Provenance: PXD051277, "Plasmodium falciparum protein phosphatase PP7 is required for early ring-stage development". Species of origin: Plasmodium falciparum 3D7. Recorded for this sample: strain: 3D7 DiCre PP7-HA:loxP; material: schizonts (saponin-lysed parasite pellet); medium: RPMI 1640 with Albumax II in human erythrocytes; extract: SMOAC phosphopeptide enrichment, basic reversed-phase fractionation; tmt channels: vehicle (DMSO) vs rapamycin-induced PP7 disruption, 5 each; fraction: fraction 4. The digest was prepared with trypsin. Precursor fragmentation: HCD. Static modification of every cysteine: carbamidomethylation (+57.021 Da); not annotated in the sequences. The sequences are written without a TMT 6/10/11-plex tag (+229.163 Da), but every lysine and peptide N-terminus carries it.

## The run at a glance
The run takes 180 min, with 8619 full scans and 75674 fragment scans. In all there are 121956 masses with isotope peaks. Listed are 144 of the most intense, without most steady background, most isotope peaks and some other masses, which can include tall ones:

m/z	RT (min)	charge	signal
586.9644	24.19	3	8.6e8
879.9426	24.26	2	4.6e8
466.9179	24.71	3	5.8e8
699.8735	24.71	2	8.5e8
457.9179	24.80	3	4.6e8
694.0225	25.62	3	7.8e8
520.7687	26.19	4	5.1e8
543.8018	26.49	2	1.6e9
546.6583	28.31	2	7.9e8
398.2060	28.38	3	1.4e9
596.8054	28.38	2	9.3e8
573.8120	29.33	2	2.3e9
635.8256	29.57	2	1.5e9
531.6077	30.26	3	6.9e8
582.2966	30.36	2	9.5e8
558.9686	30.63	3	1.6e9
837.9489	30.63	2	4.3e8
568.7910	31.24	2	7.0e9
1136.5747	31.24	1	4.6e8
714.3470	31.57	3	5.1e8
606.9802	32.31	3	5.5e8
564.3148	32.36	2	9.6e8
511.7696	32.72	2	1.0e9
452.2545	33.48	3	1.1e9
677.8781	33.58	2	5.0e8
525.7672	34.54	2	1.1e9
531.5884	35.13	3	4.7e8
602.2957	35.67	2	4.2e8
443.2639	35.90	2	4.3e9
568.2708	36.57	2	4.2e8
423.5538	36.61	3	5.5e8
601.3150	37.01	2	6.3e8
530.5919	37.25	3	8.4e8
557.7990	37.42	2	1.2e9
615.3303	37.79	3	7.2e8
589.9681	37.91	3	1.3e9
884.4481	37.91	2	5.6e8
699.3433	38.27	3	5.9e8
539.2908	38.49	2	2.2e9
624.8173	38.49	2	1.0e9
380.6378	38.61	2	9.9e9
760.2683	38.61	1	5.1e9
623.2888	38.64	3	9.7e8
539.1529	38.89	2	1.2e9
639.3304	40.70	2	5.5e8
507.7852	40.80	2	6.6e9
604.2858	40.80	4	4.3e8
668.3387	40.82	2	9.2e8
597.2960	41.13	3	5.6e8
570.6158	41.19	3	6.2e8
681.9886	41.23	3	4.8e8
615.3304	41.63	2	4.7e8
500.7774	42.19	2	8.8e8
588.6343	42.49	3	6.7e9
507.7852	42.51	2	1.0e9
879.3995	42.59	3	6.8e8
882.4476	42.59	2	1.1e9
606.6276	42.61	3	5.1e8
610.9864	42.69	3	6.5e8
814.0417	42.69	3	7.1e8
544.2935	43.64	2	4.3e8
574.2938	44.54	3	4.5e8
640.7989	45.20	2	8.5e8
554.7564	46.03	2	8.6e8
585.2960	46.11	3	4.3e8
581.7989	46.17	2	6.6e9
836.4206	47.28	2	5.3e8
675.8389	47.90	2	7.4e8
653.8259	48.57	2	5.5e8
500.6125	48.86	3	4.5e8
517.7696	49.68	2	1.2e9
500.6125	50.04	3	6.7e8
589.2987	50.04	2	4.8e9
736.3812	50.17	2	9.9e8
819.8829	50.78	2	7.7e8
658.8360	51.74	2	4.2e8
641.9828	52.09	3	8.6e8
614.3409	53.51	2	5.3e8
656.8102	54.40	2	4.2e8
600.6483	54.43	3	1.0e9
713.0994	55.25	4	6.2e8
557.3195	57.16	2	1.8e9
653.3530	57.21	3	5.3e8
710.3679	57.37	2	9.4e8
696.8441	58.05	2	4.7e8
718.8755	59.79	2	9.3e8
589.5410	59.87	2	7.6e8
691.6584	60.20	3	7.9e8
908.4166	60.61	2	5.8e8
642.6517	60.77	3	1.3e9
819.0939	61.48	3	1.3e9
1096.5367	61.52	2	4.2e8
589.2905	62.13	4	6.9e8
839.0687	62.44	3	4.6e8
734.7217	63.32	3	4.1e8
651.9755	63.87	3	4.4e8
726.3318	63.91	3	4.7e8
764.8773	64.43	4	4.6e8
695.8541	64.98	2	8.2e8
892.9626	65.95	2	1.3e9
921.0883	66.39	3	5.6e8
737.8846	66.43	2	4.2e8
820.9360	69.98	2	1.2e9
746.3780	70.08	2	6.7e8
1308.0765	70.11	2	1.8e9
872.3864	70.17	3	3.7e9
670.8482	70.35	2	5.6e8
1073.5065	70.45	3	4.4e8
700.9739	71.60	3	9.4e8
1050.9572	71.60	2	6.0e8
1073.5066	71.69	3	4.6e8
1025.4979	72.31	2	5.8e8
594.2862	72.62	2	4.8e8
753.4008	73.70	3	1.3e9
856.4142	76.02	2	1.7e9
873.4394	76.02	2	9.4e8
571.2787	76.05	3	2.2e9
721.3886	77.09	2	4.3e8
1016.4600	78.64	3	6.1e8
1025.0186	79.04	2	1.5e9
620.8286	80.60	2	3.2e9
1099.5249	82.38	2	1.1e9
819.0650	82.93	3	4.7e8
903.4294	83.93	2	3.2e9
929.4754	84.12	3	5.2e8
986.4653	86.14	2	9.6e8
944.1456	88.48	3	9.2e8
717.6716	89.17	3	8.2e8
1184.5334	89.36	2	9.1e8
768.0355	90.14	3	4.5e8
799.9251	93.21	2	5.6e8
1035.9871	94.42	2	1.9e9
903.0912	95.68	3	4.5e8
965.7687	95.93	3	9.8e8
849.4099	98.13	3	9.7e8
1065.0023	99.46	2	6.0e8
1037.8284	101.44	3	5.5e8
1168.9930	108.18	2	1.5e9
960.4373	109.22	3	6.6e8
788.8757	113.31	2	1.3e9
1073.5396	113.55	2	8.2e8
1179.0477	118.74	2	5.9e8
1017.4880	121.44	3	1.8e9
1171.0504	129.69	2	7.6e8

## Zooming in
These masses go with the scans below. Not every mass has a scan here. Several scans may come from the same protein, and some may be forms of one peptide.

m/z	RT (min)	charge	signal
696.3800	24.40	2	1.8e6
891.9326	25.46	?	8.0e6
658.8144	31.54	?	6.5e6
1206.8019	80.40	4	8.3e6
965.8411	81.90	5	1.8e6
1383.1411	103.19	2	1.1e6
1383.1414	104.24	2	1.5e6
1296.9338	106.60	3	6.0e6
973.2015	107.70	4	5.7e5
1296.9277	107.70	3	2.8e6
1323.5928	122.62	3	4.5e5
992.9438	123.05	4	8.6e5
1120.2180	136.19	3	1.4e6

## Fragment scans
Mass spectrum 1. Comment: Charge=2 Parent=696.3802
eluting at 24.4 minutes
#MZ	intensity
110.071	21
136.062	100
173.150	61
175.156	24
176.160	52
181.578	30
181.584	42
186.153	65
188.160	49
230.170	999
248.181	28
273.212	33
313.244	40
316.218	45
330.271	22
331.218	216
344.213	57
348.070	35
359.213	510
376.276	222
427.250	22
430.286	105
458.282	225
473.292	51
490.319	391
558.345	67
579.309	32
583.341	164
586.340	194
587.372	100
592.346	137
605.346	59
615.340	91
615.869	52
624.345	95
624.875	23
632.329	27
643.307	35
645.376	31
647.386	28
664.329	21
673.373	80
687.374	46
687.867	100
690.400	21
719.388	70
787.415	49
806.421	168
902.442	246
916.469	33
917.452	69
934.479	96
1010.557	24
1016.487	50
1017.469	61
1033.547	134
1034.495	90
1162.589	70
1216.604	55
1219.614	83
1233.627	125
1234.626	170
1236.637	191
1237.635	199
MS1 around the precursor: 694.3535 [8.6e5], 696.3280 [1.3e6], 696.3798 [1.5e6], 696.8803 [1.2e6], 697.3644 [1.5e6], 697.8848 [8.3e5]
Assigned peaks: 376.276: y1, 490.319: y2, 605.346: y3, 719.388: y4, 806.421: y5, 934.479: y6, 1033.547: y7, 359.213: b1, 458.282: b2, 586.340: b3, 673.373: b4, 787.415: b5, 902.442: b6, 1016.487: b7, 473.292: y2-NH3, 916.469: y6-H2O, 917.452: y6-NH3, 331.218: a1, 430.286: a2, 558.345: a3, 645.376: a4, 687.374: parent-H2O²⁺, 687.867: parent-NH3²⁺, 230.170: whole tag
Rank 1: EVQSNDNK [confident, 99%]
Protein: Protein transport protein SEC7, putative (PF3D7_1442900, Q8IL42)

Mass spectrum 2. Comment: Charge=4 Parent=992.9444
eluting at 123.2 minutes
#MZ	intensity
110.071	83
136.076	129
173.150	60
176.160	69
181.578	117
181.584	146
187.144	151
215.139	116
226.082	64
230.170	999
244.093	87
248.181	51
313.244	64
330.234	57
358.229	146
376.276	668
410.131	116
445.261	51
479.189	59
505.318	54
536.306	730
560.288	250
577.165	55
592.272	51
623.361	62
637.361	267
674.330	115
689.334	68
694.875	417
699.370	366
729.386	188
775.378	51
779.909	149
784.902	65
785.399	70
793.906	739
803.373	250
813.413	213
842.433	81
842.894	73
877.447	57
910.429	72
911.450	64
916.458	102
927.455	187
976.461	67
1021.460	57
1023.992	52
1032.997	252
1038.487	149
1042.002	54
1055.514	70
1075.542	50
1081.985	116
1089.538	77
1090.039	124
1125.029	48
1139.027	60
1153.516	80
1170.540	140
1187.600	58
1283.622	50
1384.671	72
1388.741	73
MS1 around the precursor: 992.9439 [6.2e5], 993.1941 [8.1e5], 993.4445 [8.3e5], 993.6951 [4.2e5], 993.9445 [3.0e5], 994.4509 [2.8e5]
Assigned peaks: no ion series assigned
Rank 1: unassigned

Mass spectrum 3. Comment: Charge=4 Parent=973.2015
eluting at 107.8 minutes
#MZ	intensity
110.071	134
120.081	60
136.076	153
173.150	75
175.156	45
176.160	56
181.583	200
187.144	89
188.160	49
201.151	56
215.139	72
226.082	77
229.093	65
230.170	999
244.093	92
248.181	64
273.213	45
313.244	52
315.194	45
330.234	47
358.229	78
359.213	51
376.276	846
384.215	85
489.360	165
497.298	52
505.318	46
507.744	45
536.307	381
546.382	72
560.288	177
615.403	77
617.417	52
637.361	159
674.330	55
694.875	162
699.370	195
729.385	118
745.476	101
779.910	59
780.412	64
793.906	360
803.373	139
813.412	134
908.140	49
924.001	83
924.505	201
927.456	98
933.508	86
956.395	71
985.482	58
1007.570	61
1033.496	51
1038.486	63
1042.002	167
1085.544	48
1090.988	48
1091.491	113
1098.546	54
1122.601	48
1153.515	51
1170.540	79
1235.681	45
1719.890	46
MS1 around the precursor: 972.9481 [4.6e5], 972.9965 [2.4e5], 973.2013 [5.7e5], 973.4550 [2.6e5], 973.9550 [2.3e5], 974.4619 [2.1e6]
Assigned peaks: 376.276: y1, 536.307: y2, 699.370: y3, 813.412: y4, 927.456: y5, 1170.540: y7, 358.229: b1, 560.288: b3, 674.330: b4, 803.373: b5, 637.361: b7²⁺, 694.875: b8²⁺, 1038.486: y6-NH3, 1153.515: y7-NH3, 729.385: b9-H3PO4²⁺, 793.906: b10-H3PO4²⁺, 1090.988: b15-H3PO4²⁺, 330.234: a1, 187.144: internal-LT-CO, 215.139: internal-LT, 226.082: internal-NE-H2O, 229.093: internal-NN, 244.093: internal-NE, 136.076: imm Y, 230.170: whole tag, 1091.491: b15-H3PO4²⁺ M+1
Rank 1: QSDNEIKDS[+79.9663]EPSS[+79.9663]ENLLTLDQNNYCK picked at isotope +1 [possible, 55%] or QSDNEIKDS[+79.9663]EPS[+79.9663]SENLLTLDQNNYCK picked at isotope +1 [possible, 40%]
The peaks do not settle the modification site.
Protein: Protein transport protein SEC7, putative (PF3D7_1442900, Q8IL42)

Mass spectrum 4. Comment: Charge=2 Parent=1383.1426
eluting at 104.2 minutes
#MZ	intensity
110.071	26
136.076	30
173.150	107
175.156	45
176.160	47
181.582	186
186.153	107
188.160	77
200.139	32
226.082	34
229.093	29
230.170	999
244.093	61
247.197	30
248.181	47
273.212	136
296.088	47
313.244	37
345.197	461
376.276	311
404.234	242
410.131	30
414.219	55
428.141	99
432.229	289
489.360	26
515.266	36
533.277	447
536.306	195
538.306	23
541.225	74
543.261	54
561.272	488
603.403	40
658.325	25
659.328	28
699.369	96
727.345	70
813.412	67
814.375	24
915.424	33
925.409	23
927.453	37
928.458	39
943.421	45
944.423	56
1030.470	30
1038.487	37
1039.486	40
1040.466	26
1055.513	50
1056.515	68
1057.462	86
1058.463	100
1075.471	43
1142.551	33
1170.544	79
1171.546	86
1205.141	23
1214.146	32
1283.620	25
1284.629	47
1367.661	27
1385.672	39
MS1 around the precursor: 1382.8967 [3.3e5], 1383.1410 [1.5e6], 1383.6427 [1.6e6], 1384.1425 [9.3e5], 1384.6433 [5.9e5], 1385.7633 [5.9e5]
Assigned peaks: 376.276: y1, 536.306: y2, 699.369: y3, 813.412: y4, 927.453: y5, 1055.513: y6, 1170.544: y7, 1283.620: y8, 345.197: b1, 432.229: b2, 561.272: b3, 658.325: b4, 1038.487: y6-NH3, 414.219: b2-H2O, 543.261: b3-H2O, 727.345: b5-H3PO4, 814.375: b6-H3PO4, 943.421: b7-H3PO4, 1057.462: b8-H3PO4, 404.234: a2, 533.277: a3, 226.082: internal-EN-H2O, 229.093: internal-NN, 244.093: internal-EN, 136.076: imm Y, 230.170: whole tag, 928.458: y5 M+1, 1039.486: y6-NH3 M+1, 1058.463: b8-H3PO4 M+1, 1171.546: y7 M+1
Rank 1: DSEPS[+79.9663]SENLLTLDQNNYCK [possible, 50%] or DSEPSS[+79.9663]ENLLTLDQNNYCK [unlikely, 25%] or DSEPSSENLLT[+79.9663]LDQNNYCK [unlikely, 25%]
The peaks do not settle the modification site.
Protein: Protein transport protein SEC7, putative (PF3D7_1442900, Q8IL42)

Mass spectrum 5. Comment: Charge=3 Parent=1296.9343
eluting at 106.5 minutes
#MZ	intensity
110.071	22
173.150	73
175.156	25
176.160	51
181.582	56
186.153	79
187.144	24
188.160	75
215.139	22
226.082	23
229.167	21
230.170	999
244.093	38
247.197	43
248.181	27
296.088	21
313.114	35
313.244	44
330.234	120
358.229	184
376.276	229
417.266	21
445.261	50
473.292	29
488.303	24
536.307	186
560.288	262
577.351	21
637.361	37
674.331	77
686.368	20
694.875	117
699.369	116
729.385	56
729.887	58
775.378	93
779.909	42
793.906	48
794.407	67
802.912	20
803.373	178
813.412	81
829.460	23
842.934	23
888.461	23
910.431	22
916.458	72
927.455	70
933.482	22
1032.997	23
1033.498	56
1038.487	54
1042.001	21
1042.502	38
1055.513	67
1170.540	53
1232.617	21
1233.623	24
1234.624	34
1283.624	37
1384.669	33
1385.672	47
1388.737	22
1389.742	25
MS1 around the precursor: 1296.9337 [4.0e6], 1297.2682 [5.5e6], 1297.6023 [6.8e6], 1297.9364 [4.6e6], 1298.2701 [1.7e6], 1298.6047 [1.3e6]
Assigned peaks: 376.276: y1, 536.307: y2, 699.369: y3, 813.412: y4, 927.455: y5, 1055.513: y6, 1170.540: y7, 1283.624: y8, 1384.669: y9, 358.229: b1, 445.261: b2, 560.288: b3, 674.331: b4, 803.373: b5, 916.458: b6, 637.361: b7²⁺, 1388.737: b8, 694.875: b8²⁺, 910.431: y5-NH3, 1038.487: y6-NH3, 686.368: b8-NH3²⁺, 729.385: b9-H3PO4²⁺, 793.906: b10-H3PO4²⁺, 330.234: a1, 417.266: a2, 775.378: a5, 888.461: a6, 187.144: internal-LT-CO, 215.139: internal-LT, 226.082: internal-NE-H2O, 244.093: internal-NE, 473.292: internal-KD, 230.170: whole tag, 729.887: b9-H3PO4²⁺ M+1, 794.407: b10-H3PO4²⁺ M+1, 1385.672: y9 M+1, 1389.742: b8 M+1
Rank 1: QSDNEIKDS[+79.9663]EPSS[+79.9663]ENLLTLDQNNYCK [possible, 50%] or QSDNEIKDS[+79.9663]EPS[+79.9663]SENLLTLDQNNYCK [possible, 45%]
The peaks do not settle the modification site.
Protein: Protein transport protein SEC7, putative (PF3D7_1442900, Q8IL42)

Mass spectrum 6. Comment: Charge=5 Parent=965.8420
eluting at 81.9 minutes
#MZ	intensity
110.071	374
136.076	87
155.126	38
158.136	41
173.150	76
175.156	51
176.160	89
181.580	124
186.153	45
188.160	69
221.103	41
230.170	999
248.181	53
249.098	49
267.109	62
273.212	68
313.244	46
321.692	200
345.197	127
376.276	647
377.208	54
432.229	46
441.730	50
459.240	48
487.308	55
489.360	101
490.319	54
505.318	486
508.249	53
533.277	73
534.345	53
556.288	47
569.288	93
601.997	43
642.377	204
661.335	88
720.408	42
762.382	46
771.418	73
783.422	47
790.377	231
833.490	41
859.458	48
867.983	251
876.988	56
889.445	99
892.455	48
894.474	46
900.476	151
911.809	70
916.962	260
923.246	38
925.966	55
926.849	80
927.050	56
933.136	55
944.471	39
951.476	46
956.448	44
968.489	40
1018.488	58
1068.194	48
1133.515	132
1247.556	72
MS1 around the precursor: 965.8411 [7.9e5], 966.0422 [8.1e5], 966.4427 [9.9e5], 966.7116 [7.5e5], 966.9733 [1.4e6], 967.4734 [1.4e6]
Assigned peaks: 376.276: y1, 505.318: y2, 642.377: y3, 321.692: y3²⁺, 771.418: y4, 508.249: y6²⁺, 345.197: b1, 432.229: b2, 533.277: b3, 661.335: b4, 790.377: b5, 889.445: b6, 1018.488: b7, 1133.515: b8, 1247.556: b9, 859.458: b11²⁺, 916.962: b12²⁺, 487.308: y2-H2O, 377.208: y4-H2O²⁺, 441.730: y5-H2O²⁺, 951.476: b13-H3PO4²⁺, 762.382: a5, 249.098: internal-EH-H2O, 267.109: internal-EH, 110.071: imm H, 230.170: whole tag
Rank 1: DSTQEVEDNIKDS[+79.9663]IEGNKDDNANIS[+79.9663]NDDEEHEK picked at isotope +2 [possible, 40%] or DSTQEVEDNIKDS[+79.9663]IEGN[+0.9840]KDDNANIS[+79.9663]NDDEEHEK picked at isotope +1 [unlikely, 15%] or DSTQEVEDNIKDS[+79.9663]IEGNKDDN[+0.9840]ANIS[+79.9663]NDDEEHEK picked at isotope +1 [unlikely, 15%] or DSTQEVEDNIKDS[+79.9663]IEGNKDDNAN[+0.9840]IS[+79.9663]NDDEEHEK picked at isotope +1 [unlikely, 15%] or anything else [unlikely, 15%]
Either deamidation, or the instrument picked a heavier isotope.
Protein: Protein transport protein SEC7, putative (PF3D7_1442900, Q8IL42)

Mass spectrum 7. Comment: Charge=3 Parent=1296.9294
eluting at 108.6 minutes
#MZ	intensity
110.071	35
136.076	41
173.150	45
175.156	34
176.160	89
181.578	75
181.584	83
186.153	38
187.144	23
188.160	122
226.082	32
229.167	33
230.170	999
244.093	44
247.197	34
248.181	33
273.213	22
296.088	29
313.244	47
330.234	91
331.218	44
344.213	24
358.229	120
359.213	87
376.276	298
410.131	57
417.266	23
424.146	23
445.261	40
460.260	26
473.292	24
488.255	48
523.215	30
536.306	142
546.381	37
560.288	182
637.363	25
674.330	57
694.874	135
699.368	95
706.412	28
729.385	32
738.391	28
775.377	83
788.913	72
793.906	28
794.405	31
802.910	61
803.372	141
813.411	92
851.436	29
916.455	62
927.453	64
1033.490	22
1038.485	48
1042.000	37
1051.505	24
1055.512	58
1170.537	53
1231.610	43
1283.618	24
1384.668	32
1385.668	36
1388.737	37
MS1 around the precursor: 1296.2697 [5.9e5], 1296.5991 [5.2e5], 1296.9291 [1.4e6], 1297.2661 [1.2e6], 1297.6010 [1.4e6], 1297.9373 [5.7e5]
Assigned peaks: 376.276: y1, 536.306: y2, 699.368: y3, 813.411: y4, 927.453: y5, 1055.512: y6, 1170.537: y7, 1283.618: y8, 1384.668: y9, 358.229: b1, 445.261: b2, 560.288: b3, 674.330: b4, 803.372: b5, 916.455: b6, 637.363: b7²⁺, 1388.737: b8, 694.874: b8²⁺, 738.391: b9²⁺, 802.910: b10²⁺, 851.436: b11²⁺, 1038.485: y6-NH3, 729.385: b9-H2O²⁺, 793.906: b10-H2O²⁺, 794.405: b10-NH3²⁺, 330.234: a1, 417.266: a2, 775.377: a5, 226.082: internal-NE-H2O, 244.093: internal-NE, 473.292: internal-KD, 136.076: imm Y, 230.170: whole tag, 1385.668: y9 M+1
Rank 1: QSDNEIKDSEPS[+79.9663]S[+79.9663]ENLLTLDQNNYCK [likely, 70%] or QSDNEIKDS[+79.9663]EPSS[+79.9663]ENLLTLDQNNYCK [unlikely, 10%] or QSDNEIKDS[+79.9663]EPS[+79.9663]SENLLTLDQNNYCK [unlikely, 10%]
The peaks do not settle the modification site.
Protein: Protein transport protein SEC7, putative (PF3D7_1442900, Q8IL42)

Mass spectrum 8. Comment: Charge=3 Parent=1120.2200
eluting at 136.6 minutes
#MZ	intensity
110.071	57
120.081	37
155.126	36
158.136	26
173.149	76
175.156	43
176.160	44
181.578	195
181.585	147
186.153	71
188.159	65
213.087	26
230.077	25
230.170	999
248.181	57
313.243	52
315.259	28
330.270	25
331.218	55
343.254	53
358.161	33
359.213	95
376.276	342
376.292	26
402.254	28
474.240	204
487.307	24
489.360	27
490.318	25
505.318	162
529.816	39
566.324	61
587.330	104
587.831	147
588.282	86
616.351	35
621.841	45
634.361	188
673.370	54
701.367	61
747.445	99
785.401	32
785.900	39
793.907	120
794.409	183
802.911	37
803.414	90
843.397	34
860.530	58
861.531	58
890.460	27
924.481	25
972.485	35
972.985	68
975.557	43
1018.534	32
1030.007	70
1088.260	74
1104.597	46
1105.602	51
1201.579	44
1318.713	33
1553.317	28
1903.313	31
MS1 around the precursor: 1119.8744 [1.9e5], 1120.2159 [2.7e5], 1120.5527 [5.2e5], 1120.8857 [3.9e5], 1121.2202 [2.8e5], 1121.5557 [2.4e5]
Assigned peaks: 376.276: y1, 505.318: y2, 634.361: y3, 747.445: y4, 860.530: y5, 975.557: y6, 1104.597: y7, 359.213: b1, 474.240: b2, 588.282: b3, 701.367: b4, 529.816: b5²⁺, 587.330: b6²⁺, 487.307: y2-H2O, 616.351: y3-H2O, 621.841: b7-H3PO4²⁺, 793.907: b10-H3PO4²⁺, 972.485: b13-H3PO4²⁺, 331.218: a1, 673.370: a4, 358.161: internal-DIE, 230.170: whole tag, 587.831: b6²⁺ M+1, 794.409: b10-H3PO4²⁺ M+1, 861.531: y5 M+1, 972.985: b13-H3PO4²⁺ M+1, 1105.602: y7 M+1
Rank 1: EDNIKDS[+79.9663]TQDIEDNVEDLIEEK [probable, 95%] or EDNIKDST[+79.9663]QDIEDNVEDLIEEK [unlikely, 5%]
The peaks do not settle the modification site.
Protein: Protein transport protein SEC7, putative (PF3D7_1442900, Q8IL42)

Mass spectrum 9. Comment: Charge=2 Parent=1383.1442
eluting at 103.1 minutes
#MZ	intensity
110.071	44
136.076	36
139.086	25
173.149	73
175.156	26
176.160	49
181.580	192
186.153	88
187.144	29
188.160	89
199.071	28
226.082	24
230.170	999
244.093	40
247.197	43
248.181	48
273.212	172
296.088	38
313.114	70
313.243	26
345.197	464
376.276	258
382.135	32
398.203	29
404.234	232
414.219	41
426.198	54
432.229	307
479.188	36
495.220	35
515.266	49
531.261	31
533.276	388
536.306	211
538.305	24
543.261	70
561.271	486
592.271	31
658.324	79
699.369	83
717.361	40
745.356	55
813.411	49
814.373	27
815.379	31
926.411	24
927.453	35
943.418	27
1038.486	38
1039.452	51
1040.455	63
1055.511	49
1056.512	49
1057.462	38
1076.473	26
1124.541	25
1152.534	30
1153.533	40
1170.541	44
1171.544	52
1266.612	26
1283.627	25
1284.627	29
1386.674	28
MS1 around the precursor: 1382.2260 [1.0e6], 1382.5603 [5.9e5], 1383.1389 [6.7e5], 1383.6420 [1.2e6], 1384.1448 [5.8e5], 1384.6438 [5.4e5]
Assigned peaks: 376.276: y1, 536.306: y2, 699.369: y3, 813.411: y4, 927.453: y5, 1055.511: y6, 1170.541: y7, 1283.627: y8, 345.197: b1, 432.229: b2, 561.271: b3, 658.324: b4, 745.356: b5, 1038.486: y6-NH3, 1152.534: y7-H2O, 414.219: b2-H2O, 543.261: b3-H2O, 814.373: b6-H3PO4, 943.418: b7-H3PO4, 1057.462: b8-H3PO4, 404.234: a2, 533.276: a3, 717.361: a5, 226.082: internal-EN-H2O, 244.093: internal-EN, 136.076: imm Y, 230.170: whole tag, 1056.512: y6 M+1, 1153.533: y7-H2O M+1, 1171.544: y7 M+1, 1284.627: y8 M+1
Rank 1: DSEPSS[+79.9663]ENLLTLDQNNYCK [probable, 90%] or DSEPSSENLLT[+79.9663]LDQNNYCK [unlikely, 5%]
The peaks do not settle the modification site.
Protein: Protein transport protein SEC7, putative (PF3D7_1442900, Q8IL42)

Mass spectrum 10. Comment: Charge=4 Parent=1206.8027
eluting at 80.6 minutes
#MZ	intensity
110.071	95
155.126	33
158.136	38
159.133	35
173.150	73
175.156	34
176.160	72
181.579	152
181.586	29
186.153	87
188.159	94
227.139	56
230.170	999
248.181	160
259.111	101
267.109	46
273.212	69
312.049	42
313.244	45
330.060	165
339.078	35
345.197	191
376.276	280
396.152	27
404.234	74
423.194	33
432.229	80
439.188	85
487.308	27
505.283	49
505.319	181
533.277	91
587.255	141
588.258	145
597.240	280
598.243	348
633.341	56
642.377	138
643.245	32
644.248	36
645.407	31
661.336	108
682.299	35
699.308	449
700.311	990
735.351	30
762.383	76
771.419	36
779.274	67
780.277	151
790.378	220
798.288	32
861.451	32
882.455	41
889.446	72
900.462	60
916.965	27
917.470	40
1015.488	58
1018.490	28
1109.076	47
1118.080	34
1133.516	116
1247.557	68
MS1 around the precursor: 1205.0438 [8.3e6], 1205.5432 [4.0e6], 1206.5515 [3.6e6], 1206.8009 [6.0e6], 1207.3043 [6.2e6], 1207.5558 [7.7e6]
Assigned peaks: 376.276: y1, 505.319: y2, 642.377: y3, 771.419: y4, 900.462: y5, 1015.488: y6, 345.197: b1, 432.229: b2, 533.277: b3, 661.336: b4, 790.378: b5, 889.446: b6, 1018.490: b7, 1133.516: b8, 1247.557: b9, 916.965: b12²⁺, 487.308: y2-H2O, 882.455: y5-H2O, 404.234: a2, 505.283: a3, 633.341: a4, 762.383: a5, 861.451: a6, 396.152: internal-EEH, 110.071: imm H, 230.170: whole tag, 917.470: b12²⁺ M+1
Rank 1: DSTQEVEDNIKDS[+79.9663]IEGNKDDNANIS[+79.9663]NDDEEHEK picked at isotope +1 [probable, 90%]
Protein: Protein transport protein SEC7, putative (PF3D7_1442900, Q8IL42)

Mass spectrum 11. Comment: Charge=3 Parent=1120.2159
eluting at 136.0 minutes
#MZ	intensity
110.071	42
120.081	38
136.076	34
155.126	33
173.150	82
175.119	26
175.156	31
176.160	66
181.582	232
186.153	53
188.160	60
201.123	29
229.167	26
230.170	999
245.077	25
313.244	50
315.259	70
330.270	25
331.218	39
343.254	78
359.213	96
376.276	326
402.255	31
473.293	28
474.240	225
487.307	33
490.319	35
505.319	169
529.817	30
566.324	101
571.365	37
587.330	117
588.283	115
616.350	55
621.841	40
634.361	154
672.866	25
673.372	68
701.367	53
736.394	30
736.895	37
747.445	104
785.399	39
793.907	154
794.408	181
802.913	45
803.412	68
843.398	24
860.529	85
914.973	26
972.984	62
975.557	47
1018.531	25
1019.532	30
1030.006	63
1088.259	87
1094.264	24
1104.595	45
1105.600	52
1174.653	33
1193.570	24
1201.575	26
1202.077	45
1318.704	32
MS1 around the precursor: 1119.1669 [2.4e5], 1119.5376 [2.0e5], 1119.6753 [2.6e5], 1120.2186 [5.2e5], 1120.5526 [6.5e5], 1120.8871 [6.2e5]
Same precursor as scan 8. Shared peaks include that scan's b6²⁺, y1, y2, y3, y4, y5, y6 and y7.
Assigned peaks: 376.276: y1, 505.319: y2, 634.361: y3, 747.445: y4, 860.529: y5, 975.557: y6, 1104.595: y7, 359.213: b1, 474.240: b2, 588.283: b3, 701.367: b4, 529.817: b5²⁺, 587.330: b6²⁺, 487.307: y2-H2O, 616.350: y3-H2O, 621.841: b7-H3PO4²⁺, 736.394: b9-H3PO4²⁺, 793.907: b10-H3PO4²⁺, 914.973: b12-H3PO4²⁺, 331.218: a1, 673.372: a4, 230.170: whole tag, 736.895: b9-H3PO4²⁺ M+1, 794.408: b10-H3PO4²⁺ M+1, 1105.600: y7 M+1
Rank 1: EDNIKDS[+79.9663]TQDIEDNVEDLIEEK [probable, 95%] or EDNIKDST[+79.9663]QDIEDNVEDLIEEK [unlikely, 5%]
The peaks do not settle the modification site.
Protein: Protein transport protein SEC7, putative (PF3D7_1442900, Q8IL42)

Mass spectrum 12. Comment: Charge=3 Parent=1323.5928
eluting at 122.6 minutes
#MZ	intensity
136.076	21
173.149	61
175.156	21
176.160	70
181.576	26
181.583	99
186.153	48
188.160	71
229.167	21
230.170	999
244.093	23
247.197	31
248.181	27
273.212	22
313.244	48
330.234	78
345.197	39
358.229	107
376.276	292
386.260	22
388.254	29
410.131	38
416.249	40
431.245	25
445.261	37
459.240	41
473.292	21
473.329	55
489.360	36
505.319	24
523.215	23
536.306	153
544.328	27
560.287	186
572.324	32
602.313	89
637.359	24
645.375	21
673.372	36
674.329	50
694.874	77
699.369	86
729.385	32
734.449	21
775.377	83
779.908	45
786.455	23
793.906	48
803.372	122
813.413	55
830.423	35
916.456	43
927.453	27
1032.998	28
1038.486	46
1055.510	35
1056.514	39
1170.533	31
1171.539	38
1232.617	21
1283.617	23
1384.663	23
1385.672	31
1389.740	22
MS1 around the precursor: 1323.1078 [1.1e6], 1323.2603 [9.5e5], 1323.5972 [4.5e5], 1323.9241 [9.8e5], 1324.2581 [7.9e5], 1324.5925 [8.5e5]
Against scan 9, the neutral mass is about 1203.48 Da heavier. The peaks in common include scan 9's y1, y2, y3, y4, y5, y6, y7 and y8.
Assigned peaks: 376.276: y1, 536.306: y2, 699.369: y3, 813.413: y4, 927.453: y5, 1055.510: y6, 1170.533: y7, 1283.617: y8, 1384.663: y9, 358.229: b1, 445.261: b2, 560.287: b3, 674.329: b4, 803.372: b5, 916.456: b6, 637.359: b7²⁺, 694.874: b8²⁺, 1038.486: y6-NH3, 729.385: b9-H3PO4²⁺, 793.906: b10-H3PO4²⁺, 330.234: a1, 775.377: a5, 136.076: imm Y, 230.170: whole tag, 1056.514: y6 M+1, 1171.539: y7 M+1, 1385.672: y9 M+1
Rank 1: QSDNEIKDS[+79.9663]EPS[+79.9663]S[+79.9663]ENLLTLDQNNYCK [probable, 85%] or QSDNEIKDS[+79.9663]EPSS[+79.9663]ENLLT[+79.9663]LDQNNYCK [unlikely, 5%] or QSDNEIKDS[+79.9663]EPS[+79.9663]SENLLT[+79.9663]LDQNNYCK [unlikely, 5%]
The peaks do not settle the modification site.
Protein: Protein transport protein SEC7, putative (PF3D7_1442900, Q8IL42)

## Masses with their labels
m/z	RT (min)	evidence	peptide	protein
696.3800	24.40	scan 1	EVQSNDNK	Protein transport protein SEC7, putative (Q8IL42)
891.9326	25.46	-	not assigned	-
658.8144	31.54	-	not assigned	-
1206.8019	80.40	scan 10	DSTQEVEDNIKDS[+79.9663]IEGNKDDNANIS[+79.9663]NDDEEHEK picked at isotope +1	Protein transport protein SEC7, putative (Q8IL42)
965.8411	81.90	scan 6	DSTQEVEDNIKDS[+79.9663]IEGNKDDNANIS[+79.9663]NDDEEHEK picked at isotope +2 (uncertain)	Protein transport protein SEC7, putative (Q8IL42)
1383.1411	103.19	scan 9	DSEPSS[+79.9663]ENLLTLDQNNYCK (site uncertain)	Protein transport protein SEC7, putative (Q8IL42)
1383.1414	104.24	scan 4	DSEPS[+79.9663]SENLLTLDQNNYCK (site uncertain)	Protein transport protein SEC7, putative (Q8IL42)
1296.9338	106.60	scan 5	QSDNEIKDS[+79.9663]EPSS[+79.9663]ENLLTLDQNNYCK (site uncertain)	Protein transport protein SEC7, putative (Q8IL42)
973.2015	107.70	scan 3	QSDNEIKDS[+79.9663]EPSS[+79.9663]ENLLTLDQNNYCK picked at isotope +1 (site uncertain)	Protein transport protein SEC7, putative (Q8IL42)
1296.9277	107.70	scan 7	QSDNEIKDSEPS[+79.9663]S[+79.9663]ENLLTLDQNNYCK (site uncertain)	Protein transport protein SEC7, putative (Q8IL42)
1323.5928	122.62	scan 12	QSDNEIKDS[+79.9663]EPS[+79.9663]S[+79.9663]ENLLTLDQNNYCK (site uncertain)	Protein transport protein SEC7, putative (Q8IL42)
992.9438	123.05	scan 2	not assigned	-
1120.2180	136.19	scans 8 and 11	EDNIKDS[+79.9663]TQDIEDNVEDLIEEK (site uncertain)	Protein transport protein SEC7, putative (Q8IL42)

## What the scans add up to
- Scans 1, 3, 4, 5, 6, 7, 8, 9, 10, 11 and 12: 5 peptides of Protein transport protein SEC7, putative (PF3D7_1442900, Q8IL42). These scans cover residues 2847-2872, 3211-3218, 3290-3311 and 3328-3360 of its 3384 residues.